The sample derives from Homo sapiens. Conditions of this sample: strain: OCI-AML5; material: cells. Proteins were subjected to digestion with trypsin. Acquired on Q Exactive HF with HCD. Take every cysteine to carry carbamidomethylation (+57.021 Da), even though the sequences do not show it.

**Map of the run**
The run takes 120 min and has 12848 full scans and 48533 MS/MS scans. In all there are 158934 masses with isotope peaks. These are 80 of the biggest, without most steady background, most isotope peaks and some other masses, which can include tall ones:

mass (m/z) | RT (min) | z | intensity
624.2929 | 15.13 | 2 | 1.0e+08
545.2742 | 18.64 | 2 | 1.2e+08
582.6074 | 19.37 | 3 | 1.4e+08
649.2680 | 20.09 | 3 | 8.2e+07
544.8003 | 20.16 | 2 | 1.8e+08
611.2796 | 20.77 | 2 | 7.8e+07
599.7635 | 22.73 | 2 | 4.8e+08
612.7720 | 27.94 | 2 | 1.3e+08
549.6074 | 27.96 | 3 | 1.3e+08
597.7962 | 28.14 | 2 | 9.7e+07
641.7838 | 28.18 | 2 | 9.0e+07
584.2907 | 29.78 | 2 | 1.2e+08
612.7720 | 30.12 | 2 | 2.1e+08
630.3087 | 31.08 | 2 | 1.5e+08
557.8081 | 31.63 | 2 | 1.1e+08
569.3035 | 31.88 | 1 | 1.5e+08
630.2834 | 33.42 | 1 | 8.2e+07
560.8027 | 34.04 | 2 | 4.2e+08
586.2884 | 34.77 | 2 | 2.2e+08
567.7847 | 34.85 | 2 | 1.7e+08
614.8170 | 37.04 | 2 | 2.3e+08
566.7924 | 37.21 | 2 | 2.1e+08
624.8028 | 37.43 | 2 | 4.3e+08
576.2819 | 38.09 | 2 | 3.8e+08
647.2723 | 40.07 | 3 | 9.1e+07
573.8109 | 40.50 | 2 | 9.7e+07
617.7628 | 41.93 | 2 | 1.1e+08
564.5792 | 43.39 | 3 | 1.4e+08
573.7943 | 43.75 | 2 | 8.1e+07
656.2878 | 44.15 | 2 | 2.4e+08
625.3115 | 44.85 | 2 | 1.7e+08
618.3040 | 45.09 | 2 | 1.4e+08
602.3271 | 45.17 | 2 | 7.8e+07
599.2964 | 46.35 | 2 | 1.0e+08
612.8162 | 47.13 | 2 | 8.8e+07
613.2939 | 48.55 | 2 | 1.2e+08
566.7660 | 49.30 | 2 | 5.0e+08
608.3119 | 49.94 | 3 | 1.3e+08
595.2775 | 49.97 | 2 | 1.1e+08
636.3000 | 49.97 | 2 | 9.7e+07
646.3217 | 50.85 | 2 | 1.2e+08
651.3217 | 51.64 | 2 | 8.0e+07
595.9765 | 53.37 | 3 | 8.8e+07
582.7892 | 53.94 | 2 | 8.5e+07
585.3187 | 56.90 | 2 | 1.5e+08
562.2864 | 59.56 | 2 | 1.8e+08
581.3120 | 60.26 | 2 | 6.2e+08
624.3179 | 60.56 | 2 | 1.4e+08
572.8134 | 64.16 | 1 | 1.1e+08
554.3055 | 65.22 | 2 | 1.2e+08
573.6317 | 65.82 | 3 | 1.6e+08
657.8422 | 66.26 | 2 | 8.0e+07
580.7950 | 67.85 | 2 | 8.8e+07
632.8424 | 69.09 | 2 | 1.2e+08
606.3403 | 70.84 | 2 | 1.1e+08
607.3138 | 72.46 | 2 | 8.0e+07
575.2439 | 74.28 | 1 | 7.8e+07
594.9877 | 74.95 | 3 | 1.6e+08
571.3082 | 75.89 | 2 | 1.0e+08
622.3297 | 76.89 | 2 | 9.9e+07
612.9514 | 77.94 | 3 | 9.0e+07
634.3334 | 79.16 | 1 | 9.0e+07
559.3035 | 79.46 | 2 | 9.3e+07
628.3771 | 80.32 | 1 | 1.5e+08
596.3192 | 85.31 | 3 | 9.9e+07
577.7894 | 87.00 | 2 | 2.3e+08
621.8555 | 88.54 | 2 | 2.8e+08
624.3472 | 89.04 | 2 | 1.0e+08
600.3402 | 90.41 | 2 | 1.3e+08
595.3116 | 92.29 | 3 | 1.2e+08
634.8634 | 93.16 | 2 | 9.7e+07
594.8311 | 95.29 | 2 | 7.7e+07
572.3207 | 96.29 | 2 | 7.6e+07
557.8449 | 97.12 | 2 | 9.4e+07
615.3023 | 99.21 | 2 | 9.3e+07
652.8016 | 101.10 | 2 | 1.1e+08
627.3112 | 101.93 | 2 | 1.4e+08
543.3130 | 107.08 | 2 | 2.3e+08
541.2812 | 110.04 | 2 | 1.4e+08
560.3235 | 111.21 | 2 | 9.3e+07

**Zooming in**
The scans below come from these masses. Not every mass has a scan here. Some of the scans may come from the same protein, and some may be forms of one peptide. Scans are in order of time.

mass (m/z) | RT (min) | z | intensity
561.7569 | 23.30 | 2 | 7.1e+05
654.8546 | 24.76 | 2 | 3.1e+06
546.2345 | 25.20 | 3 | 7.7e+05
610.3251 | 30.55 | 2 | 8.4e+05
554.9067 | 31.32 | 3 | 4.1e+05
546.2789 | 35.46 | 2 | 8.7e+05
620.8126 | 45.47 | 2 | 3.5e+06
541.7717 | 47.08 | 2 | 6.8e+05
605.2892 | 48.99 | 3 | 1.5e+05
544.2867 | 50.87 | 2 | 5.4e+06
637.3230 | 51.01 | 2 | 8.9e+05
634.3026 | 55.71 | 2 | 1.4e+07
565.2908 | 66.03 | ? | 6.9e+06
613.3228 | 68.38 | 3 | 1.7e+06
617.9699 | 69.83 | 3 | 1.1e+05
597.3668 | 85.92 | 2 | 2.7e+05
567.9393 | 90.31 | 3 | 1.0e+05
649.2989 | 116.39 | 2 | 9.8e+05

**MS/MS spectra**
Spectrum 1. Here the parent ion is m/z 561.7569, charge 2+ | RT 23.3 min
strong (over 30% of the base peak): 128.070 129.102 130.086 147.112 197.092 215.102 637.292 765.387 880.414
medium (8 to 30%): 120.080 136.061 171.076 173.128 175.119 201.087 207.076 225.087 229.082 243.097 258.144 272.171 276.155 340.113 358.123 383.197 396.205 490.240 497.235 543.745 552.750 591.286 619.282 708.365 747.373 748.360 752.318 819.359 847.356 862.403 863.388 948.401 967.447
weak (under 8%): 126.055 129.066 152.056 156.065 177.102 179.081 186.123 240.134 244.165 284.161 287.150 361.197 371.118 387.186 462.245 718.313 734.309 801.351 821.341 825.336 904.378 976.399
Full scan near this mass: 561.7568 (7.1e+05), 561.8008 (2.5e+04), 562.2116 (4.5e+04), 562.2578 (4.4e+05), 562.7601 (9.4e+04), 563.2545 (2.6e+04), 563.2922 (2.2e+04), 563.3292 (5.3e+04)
Matched peaks: y1 = 147.112, y2 = 276.155, y5 = 708.365, y6 = 765.387, y6++ = 383.197, y7 = 880.414, y8 = 967.447, b1 = 156.065, b2 = 243.097, b3 = 358.123, b6 = 718.313, b7 = 847.356, b8 = 976.399, y1-H2O = 129.102, y1-NH3 = 130.086, y2-H2O = 258.144, y3-H2O = 387.186, y6-H2O = 747.373, y6-NH3 = 748.360, y7-H2O = 862.403, y7-NH3 = 863.388, b2-H2O = 225.087, b3-H2O = 340.113, a1 = 128.070, a2 = 215.102, a7 = 819.359, a8 = 948.401, prec-H2O++ = 552.750, internal GFR = 361.197, internal GFRE = 490.240, immonium F = 120.080
What it could be:
- [Delta:H(2)C(2)]-ESDGFREEK (strong)
Protein: Bcl-2-associated transcription factor 1 (BCLAF1, Q9NYF8)

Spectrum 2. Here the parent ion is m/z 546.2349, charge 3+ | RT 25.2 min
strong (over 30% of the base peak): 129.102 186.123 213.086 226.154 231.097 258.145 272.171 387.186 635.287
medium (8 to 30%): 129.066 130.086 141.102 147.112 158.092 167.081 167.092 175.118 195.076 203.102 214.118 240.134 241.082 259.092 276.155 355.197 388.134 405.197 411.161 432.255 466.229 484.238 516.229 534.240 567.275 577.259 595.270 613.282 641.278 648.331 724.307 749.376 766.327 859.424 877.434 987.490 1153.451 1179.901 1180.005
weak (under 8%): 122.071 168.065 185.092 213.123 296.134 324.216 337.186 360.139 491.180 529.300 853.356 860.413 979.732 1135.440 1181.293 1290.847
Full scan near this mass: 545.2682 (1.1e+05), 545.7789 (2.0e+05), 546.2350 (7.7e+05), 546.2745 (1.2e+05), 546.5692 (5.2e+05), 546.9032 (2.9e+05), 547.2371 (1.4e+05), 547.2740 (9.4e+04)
Matched peaks: y1 = 147.112, y2 = 276.155, y3 = 405.197, y3++ = 203.102, y4 = 534.240, y5 = 635.287, y6 = 766.327, y9 = 1153.451, y10++ = 641.278, b2 = 259.092, b4 = 484.238, b5 = 613.282, y1-H2O = 129.102, y1-NH3 = 130.086, y2-H2O = 258.145, y3-H2O = 387.186, y4-H2O = 516.229, y9-H2O = 1135.440, b2-H2O = 241.082, b4-H2O = 466.229, b5-H2O = 595.270, b6-H2O = 724.307, b7-H2O = 853.356, a2 = 231.097, internal PK = 226.154, internal EPK-H2O = 337.186, internal EPK = 355.197, internal TEE = 360.139, internal EEE = 388.134, internal EEMT = 491.180
What it could be:
- EEPKEEEMTEEEK (very strong)
Protein: Transcription elongation regulator 1 (TCERG1, O14776)

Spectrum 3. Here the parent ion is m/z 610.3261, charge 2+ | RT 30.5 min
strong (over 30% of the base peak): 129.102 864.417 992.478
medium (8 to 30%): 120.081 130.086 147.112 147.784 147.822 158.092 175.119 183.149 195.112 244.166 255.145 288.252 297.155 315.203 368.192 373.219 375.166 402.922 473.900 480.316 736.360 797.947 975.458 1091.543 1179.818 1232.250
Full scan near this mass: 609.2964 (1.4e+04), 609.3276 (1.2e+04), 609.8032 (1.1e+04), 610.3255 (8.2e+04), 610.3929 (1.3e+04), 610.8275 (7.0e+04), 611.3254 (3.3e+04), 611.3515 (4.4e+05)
Matched peaks: y1 = 175.119, y3 = 373.219, y6 = 736.360, y7 = 864.417, y8 = 992.478, y9 = 1091.543, y1-NH3 = 158.092, y2-NH3 = 255.145, y8-NH3 = 975.458, immonium F = 120.081
What it could be:
- KVQQSFETPR (very strong)
Protein: Caspase-4 (CASP4, P49662)

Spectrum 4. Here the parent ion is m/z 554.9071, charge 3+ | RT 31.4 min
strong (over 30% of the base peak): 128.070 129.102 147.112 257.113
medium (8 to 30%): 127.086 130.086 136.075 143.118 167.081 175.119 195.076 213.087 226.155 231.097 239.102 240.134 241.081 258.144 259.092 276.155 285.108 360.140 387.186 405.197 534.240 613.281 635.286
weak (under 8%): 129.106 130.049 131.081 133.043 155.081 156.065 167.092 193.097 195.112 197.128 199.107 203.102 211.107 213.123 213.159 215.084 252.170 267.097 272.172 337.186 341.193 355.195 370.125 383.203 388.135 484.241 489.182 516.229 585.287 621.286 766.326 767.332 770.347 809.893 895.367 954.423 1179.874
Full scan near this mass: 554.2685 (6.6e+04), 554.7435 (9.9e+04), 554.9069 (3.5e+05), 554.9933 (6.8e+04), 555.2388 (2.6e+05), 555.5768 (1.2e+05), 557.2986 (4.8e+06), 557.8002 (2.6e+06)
Matched peaks: -
What it could be: no confident match

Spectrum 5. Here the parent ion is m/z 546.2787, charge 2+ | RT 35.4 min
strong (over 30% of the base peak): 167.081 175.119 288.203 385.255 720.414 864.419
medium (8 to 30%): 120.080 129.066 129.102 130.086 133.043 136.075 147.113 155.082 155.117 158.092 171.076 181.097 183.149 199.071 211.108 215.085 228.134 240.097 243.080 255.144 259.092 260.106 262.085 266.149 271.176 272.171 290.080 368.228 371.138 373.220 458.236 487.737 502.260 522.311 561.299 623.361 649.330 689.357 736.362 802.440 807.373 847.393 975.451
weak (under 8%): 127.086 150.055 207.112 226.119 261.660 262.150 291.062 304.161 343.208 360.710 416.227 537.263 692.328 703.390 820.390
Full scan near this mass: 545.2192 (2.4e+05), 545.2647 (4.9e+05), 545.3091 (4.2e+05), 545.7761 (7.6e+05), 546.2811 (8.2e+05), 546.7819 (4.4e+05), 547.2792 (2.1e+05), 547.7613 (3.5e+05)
Compared with scan 3, this peptide measures about 128.09 Da lighter. The peaks in common include that scan's y1, y3, y6 and y7.
Matched peaks: y1 = 175.119, y2 = 272.171, y3 = 373.220, y4 = 502.260, y5 = 649.330, y6 = 736.362, y7 = 864.419, b2 = 228.134, b7 = 820.390, y1-NH3 = 158.092, y2-NH3 = 255.144, y7-NH3 = 847.393, y8-NH3 = 975.451, y8-H2O++ = 487.737, b2-NH3 = 211.108, immonium F = 120.080
What it could be:
- VQQSFETPR (very strong)
Protein: Caspase-4 (CASP4, P49662)

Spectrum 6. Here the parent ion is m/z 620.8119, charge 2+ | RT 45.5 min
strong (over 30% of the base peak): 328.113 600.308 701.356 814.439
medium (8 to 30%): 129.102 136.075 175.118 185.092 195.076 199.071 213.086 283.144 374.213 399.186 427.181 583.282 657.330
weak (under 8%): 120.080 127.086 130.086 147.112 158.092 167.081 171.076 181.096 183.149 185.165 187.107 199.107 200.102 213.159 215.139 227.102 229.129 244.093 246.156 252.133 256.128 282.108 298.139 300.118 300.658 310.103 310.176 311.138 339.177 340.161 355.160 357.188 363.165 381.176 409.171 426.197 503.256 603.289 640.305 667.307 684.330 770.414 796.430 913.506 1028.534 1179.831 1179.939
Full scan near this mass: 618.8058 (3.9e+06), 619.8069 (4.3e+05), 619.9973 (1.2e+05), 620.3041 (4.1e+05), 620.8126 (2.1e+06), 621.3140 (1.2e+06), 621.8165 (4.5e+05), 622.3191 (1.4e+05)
Matched peaks: y1 = 175.118, y2 = 246.156, y3 = 374.213, y4 = 503.256, y5 = 600.308, y5++ = 300.658, y6 = 701.356, y7 = 814.439, y8 = 913.506, y9 = 1028.534, b2 = 213.086, b3 = 328.113, b4 = 427.181, y1-NH3 = 158.092, y2-NH3 = 229.129, y3-NH3 = 357.188, y5-NH3 = 583.282, y6-NH3 = 684.330, y7-H2O = 796.430, b2-H2O = 195.076, b3-H2O = 310.103, b4-H2O = 409.171, a2 = 185.092, a3 = 300.118, a4 = 399.186, internal TP-H2O = 181.096, internal VL-CO = 185.165, internal TP = 199.107, internal QA = 200.102, internal VL = 213.159, internal LT = 215.139, internal PE = 227.102, internal PEQ = 355.160, internal PEQA = 426.197
What it could be:
- [Delta:H(2)C(2)]-EGDVLTPEQAR (strong)
Protein: mRNA turnover protein 4 homolog (MRTO4, Q9UKD2)

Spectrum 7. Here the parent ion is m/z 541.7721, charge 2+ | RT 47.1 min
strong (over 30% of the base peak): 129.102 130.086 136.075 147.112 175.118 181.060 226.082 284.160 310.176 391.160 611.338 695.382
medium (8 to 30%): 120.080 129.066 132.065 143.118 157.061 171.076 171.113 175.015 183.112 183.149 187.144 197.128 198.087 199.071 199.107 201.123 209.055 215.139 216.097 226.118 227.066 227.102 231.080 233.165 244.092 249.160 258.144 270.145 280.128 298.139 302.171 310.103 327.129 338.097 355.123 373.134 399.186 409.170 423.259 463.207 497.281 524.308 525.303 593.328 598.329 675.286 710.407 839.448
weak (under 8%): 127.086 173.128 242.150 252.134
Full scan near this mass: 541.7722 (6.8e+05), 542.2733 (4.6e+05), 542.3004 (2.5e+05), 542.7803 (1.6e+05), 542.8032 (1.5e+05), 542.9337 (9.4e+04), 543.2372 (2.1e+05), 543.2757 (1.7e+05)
Matched peaks: y1 = 147.112, y2 = 310.176, y3 = 423.259, y4 = 524.308, y5 = 611.338, y6 = 710.407, y7 = 839.448, b2 = 244.092, b3 = 373.134, y1-H2O = 129.102, y1-NH3 = 130.086, y5-H2O = 593.328, b2-H2O = 226.082, b2-NH3 = 227.066, b3-H2O = 355.123, a2 = 216.097, internal TL-CO = 187.144, internal TL-H2O = 197.128, internal TL = 215.139, internal STL-H2O = 284.160, internal STL = 302.171, immonium Y = 136.075
What it could be:
- ENEVSTLYK (very strong)
Protein: Mixed lineage kinase domain-like protein (MLKL, Q8NB16)

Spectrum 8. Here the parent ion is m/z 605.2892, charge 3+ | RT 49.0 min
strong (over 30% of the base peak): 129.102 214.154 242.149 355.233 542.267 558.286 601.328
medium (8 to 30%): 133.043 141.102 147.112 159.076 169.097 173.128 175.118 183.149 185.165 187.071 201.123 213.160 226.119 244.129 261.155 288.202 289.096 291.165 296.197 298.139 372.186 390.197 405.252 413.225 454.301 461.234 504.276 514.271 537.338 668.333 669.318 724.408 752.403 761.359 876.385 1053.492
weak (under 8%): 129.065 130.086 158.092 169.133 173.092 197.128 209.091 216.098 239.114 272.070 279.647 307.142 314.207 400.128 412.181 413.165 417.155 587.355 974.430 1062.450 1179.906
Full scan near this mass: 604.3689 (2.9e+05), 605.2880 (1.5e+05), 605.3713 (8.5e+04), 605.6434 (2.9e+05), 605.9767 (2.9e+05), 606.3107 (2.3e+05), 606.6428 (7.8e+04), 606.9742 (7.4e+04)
Matched peaks: y1 = 175.118, y2 = 288.202, y4 = 504.276, y5 = 601.328, y6 = 761.359, y7 = 876.385, y9 = 1062.450, b3 = 413.225, b4 = 542.267, b6 = 752.403, b9 = 1053.492, y1-NH3 = 158.092, y4-NH3++ = 244.129, a4 = 514.271, a6 = 724.408, immonium C(cam) = 133.043
What it could be:
- RQQEPLGEDCPSELR (very strong)
Protein: Mixed lineage kinase domain-like protein (MLKL, Q8NB16)

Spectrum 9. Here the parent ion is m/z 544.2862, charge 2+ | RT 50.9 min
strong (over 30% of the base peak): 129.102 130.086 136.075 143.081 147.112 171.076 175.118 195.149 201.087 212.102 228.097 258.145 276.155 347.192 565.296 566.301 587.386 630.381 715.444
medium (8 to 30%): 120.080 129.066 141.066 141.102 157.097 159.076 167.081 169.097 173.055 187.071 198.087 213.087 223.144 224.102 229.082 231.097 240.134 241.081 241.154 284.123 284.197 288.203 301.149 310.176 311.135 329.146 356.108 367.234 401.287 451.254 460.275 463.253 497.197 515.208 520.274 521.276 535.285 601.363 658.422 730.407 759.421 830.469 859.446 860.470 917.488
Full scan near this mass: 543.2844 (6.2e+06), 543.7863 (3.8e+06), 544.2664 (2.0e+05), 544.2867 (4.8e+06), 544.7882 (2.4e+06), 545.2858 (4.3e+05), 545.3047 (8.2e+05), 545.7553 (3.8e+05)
Matched peaks: y1 = 147.112, y2 = 276.155, y3 = 347.192, y4 = 460.275, y6 = 630.381, y7 = 759.421, y8 = 860.470, y9 = 917.488, b2 = 171.076, b3 = 228.097, b4 = 329.146, b6 = 515.208, y1-H2O = 129.102, y1-NH3 = 130.086, y2-H2O = 258.145, b4-H2O = 311.135, b6-H2O = 497.197, a2 = 143.081, a4 = 301.149, internal GT-H2O = 141.066, internal GT = 159.076, internal EG = 187.071, internal AE = 201.087, internal TE-H2O = 213.087, internal TE = 231.097, internal GLL = 284.197
What it could be:
- [Delta:H(2)C(2)]-SGGTEGLLAEK (strong)
Protein: Signal recognition particle subunit SRP68 (SRP68, Q9UHB9)

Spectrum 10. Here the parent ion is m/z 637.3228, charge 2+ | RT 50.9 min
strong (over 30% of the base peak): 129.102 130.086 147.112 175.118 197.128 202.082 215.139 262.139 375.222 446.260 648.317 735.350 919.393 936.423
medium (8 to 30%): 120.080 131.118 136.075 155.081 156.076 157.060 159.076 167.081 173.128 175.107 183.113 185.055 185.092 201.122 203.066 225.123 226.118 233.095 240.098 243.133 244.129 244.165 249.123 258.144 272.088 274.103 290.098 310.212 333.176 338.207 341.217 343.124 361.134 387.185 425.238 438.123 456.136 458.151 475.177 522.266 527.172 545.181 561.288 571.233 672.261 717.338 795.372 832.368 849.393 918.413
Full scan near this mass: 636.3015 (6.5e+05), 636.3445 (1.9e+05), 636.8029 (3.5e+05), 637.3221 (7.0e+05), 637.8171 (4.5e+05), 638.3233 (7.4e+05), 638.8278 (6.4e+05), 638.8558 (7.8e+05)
Matched peaks: -
What it could be: no peptide assigned

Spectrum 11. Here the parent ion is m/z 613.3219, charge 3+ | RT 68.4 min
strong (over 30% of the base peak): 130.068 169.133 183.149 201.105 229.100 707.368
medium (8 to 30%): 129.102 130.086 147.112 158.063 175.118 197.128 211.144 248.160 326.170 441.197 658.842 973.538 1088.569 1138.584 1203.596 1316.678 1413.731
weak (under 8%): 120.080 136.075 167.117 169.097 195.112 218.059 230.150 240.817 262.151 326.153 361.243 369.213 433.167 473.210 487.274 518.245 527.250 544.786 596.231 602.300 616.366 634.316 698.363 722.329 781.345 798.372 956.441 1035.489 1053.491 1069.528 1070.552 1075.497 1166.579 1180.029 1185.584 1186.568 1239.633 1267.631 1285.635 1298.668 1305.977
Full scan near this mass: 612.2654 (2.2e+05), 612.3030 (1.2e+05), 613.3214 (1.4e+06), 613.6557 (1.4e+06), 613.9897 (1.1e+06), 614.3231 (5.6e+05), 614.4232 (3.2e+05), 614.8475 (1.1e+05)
Matched peaks: y1 = 147.112, y2 = 248.160, y3 = 361.243, y6 = 616.366, y9 = 973.538, y9++ = 487.274, y10 = 1088.569, y10++ = 544.786, y11 = 1203.596, y11++ = 602.300, y12 = 1316.678, y12++ = 658.842, y13 = 1413.731, y13++ = 707.368, b1 = 158.063, b2 = 229.100, b3 = 326.153, y1-H2O = 129.102, y1-NH3 = 130.086, y2-H2O = 230.150, y10-H2O = 1070.552, y11-H2O = 1185.584, y11-NH3 = 1186.568, y12-H2O = 1298.668, y13-H2O++ = 698.363, a1 = 130.068, a2 = 201.105, internal AP = 169.097, internal PV-CO = 169.133, internal PL-CO = 183.149, internal PV = 197.128, internal PL = 211.144, internal PLD = 326.170, internal PASL = 369.213, internal PLDD = 441.197, internal DSNR = 473.210
What it could be:
- [Delta:H(2)C(2)]-MAPVPLDDSNRPASLTK (strong)
Protein: Bcl-2-associated transcription factor 1 (BCLAF1, Q9NYF8)

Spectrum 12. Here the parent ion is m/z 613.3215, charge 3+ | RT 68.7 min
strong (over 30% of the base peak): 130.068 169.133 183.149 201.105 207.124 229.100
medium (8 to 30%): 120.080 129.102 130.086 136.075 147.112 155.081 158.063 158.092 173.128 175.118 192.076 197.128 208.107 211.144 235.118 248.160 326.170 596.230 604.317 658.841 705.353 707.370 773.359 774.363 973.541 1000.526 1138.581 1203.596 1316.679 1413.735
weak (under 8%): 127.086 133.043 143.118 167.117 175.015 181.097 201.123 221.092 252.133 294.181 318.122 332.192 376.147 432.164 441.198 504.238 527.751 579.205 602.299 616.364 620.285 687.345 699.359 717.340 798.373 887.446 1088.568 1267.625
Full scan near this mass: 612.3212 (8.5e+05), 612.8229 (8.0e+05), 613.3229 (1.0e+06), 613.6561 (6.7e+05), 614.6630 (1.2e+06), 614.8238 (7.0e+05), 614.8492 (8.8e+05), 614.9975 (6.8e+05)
The same precursor as scan 11 and at about the same time. Shared peaks include that scan's y9, y10, y11, y11++, y12, y12++, y13 and y13++.
Matched peaks: y1 = 147.112, y2 = 248.160, y6 = 616.364, y9 = 973.541, y10 = 1088.568, y11 = 1203.596, y11++ = 602.299, y12 = 1316.679, y12++ = 658.841, y13 = 1413.735, y13++ = 707.370, b1 = 158.063, b2 = 229.100, y1-H2O = 129.102, y1-NH3 = 130.086, a1 = 130.068, a2 = 201.105, internal PVP = 294.181, internal PLD = 326.170, internal PLDD = 441.198
What it could be:
- [Delta:H(2)C(2)]-MAPVPLDDSNRPASLTK (strong)
Protein: Bcl-2-associated transcription factor 1 (BCLAF1, Q9NYF8)

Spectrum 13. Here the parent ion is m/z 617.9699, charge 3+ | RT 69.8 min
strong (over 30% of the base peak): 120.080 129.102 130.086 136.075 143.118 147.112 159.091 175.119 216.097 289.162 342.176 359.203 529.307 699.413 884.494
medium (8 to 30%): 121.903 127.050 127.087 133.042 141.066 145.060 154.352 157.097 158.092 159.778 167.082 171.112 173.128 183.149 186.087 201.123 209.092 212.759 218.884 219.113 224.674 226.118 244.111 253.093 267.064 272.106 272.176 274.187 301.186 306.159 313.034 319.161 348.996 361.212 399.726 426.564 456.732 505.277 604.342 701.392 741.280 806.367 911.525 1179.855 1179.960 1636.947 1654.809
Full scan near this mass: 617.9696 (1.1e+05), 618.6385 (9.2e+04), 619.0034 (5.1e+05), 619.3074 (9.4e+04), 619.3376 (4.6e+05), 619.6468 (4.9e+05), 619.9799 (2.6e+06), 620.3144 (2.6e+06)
Matched peaks: y1 = 175.119, y3 = 359.203, y5 = 529.307, y7 = 699.413, y9 = 884.494, b1 = 141.066, b2 = 272.106, b6 = 741.280, y1-NH3 = 158.092, y3-NH3 = 342.176, a2 = 244.111
What it could be:
- [Delta:H(2)C(2)]-NMMNHSQVGQGIGIPSR (strong)
Protein: CCR4-NOT transcription complex subunit 2 (CNOT2, Q9NZN8)

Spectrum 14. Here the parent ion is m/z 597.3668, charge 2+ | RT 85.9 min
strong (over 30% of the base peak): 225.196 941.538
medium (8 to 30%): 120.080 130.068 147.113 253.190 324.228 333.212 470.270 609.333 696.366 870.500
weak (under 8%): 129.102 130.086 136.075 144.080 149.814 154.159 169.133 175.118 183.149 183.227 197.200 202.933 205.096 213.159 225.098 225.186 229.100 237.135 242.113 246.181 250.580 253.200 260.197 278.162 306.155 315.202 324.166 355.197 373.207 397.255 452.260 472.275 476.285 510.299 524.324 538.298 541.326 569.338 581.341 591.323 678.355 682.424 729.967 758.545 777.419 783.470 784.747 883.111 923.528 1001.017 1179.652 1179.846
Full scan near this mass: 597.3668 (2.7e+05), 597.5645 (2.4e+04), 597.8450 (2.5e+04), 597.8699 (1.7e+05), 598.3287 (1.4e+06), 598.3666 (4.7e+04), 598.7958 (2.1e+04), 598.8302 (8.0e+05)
Matched peaks: y1 = 147.113, y2 = 246.181, y3 = 333.212, y4 = 470.270, y5 = 569.338, y6 = 682.424, y7 = 783.470, y8 = 870.500, y9 = 941.538, b2 = 253.190, b3 = 324.228, y1-H2O = 129.102, y1-NH3 = 130.086, y3-H2O = 315.202, y4-H2O = 452.260, y9-H2O = 923.528, a2 = 225.196, internal LV = 213.159, internal HS = 225.098, internal VH = 237.135, internal VHS-H2O = 306.155, internal VHS = 324.166, internal LAST = 373.207
What it could be:
- [Delta:H(2)C(2)]-LLASTLVHSVK (strong)
Protein: Bcl-2-associated transcription factor 1 (BCLAF1, Q9NYF8)

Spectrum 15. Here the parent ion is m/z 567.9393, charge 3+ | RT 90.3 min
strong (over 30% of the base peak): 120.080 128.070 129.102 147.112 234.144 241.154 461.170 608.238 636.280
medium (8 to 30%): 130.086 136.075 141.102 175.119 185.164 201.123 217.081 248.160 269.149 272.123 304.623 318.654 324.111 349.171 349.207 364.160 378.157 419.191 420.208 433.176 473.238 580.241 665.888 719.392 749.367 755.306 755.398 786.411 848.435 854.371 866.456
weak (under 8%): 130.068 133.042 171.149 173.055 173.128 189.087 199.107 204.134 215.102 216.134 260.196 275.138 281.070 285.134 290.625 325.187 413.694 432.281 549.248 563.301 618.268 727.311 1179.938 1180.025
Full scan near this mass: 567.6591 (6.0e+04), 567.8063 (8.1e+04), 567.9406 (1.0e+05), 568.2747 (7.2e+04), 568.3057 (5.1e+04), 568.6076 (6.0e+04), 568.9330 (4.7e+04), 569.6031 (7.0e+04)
Matched peaks: y1 = 147.112, y2 = 234.144, y3 = 349.171, y4 = 420.208, y5 = 549.248, y6 = 636.280, y7 = 749.367, y8 = 848.435, b2 = 324.111, b3 = 461.170, b4 = 608.238, b4++ = 304.623, b5 = 755.306, b5++ = 378.157, b6 = 854.371, y1-H2O = 129.102, y1-NH3 = 130.086, y2-H2O = 216.134, y6-H2O = 618.268, a3 = 433.176, a4 = 580.241, a5 = 727.311, internal LS-CO = 173.128, internal SE-CO = 189.087, internal LS = 201.123, internal SE = 217.081, internal HF = 285.134, immonium F = 120.080, immonium C(cam) = 133.042
What it could be:
- [Delta:H(2)C(2)]-CHHFFVVLSEADSK (strong)
Protein: ATP-dependent clpX-like chaperone, mitochondrial (CLPX, O76031)

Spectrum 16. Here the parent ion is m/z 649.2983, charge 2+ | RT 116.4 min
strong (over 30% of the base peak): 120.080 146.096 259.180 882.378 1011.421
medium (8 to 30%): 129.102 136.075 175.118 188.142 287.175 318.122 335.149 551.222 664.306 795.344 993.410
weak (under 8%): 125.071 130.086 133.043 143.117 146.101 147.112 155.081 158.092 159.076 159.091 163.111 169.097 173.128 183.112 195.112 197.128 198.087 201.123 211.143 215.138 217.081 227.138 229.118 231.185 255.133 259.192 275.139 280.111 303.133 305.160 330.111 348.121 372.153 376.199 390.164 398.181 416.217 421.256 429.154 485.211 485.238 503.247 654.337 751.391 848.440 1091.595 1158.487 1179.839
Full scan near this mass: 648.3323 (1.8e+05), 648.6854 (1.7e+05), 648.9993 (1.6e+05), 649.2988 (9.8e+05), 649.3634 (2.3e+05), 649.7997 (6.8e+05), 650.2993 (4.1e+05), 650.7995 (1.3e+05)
Matched peaks: y1 = 175.118, y2 = 335.149, y4 = 551.222, y5 = 664.306, y6 = 795.344, y6++ = 398.181, y7 = 882.378, y8 = 1011.421, y9 = 1158.487, b2 = 287.175, b3 = 416.217, b4 = 503.247, y1-NH3 = 158.092, y2-NH3 = 318.122, y8-H2O = 993.410, b4-H2O = 485.238, a2 = 259.180, internal LS-CO = 173.128, internal LS-H2O = 183.112, internal LS = 201.123, internal ES = 217.081, internal ESM-H2O = 330.111, internal ESM = 348.121, immonium F = 120.080, immonium C(cam) = 133.043
What it could be:
- [Delta:H(2)C(2)]-LFESMLSECR (strong)
Protein: Signal recognition particle subunit SRP68 (SRP68, Q9UHB9)

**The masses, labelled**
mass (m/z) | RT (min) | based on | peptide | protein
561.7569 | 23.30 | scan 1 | [Delta:H(2)C(2)]-ESDGFREEK | BCLAF1
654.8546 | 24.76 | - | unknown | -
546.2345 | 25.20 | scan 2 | EEPKEEEMTEEEK | TCERG1
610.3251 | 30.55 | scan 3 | KVQQSFETPR | CASP4
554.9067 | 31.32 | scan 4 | unknown | -
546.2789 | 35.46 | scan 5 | VQQSFETPR | CASP4
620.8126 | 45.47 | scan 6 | [Delta:H(2)C(2)]-EGDVLTPEQAR | MRTO4
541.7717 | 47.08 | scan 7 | ENEVSTLYK | MLKL
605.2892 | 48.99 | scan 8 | RQQEPLGEDCPSELR | MLKL
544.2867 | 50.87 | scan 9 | [Delta:H(2)C(2)]-SGGTEGLLAEK | SRP68
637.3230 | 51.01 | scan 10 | unknown | -
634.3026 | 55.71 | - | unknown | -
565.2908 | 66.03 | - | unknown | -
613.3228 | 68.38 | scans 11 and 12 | [Delta:H(2)C(2)]-MAPVPLDDSNRPASLTK | BCLAF1
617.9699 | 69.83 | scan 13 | [Delta:H(2)C(2)]-NMMNHSQVGQGIGIPSR | CNOT2
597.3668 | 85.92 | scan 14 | [Delta:H(2)C(2)]-LLASTLVHSVK | BCLAF1
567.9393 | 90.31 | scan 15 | [Delta:H(2)C(2)]-CHHFFVVLSEADSK | CLPX
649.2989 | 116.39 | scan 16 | [Delta:H(2)C(2)]-LFESMLSECR | SRP68

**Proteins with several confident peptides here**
- Scans 1, 11, 12 and 14: 3 peptides of Bcl-2-associated transcription factor 1 (BCLAF1, Q9NYF8). These scans cover residues 449-457, 551-567 and 570-580 of its 920 residues.
- Scans 3 and 5: 2 peptides of Caspase-4 (CASP4, P49662). These scans cover residues 345-354 of its 377 residues.
- Scans 7 and 8: 2 peptides of Mixed lineage kinase domain-like protein (MLKL, Q8NB16). These scans cover residues 211-219 and 428-442 of its 471 residues.
- Scans 9 and 16: 2 peptides of Signal recognition particle subunit SRP68 (SRP68, Q9UHB9). These scans cover residues 267-277 and 336-345 of its 627 residues.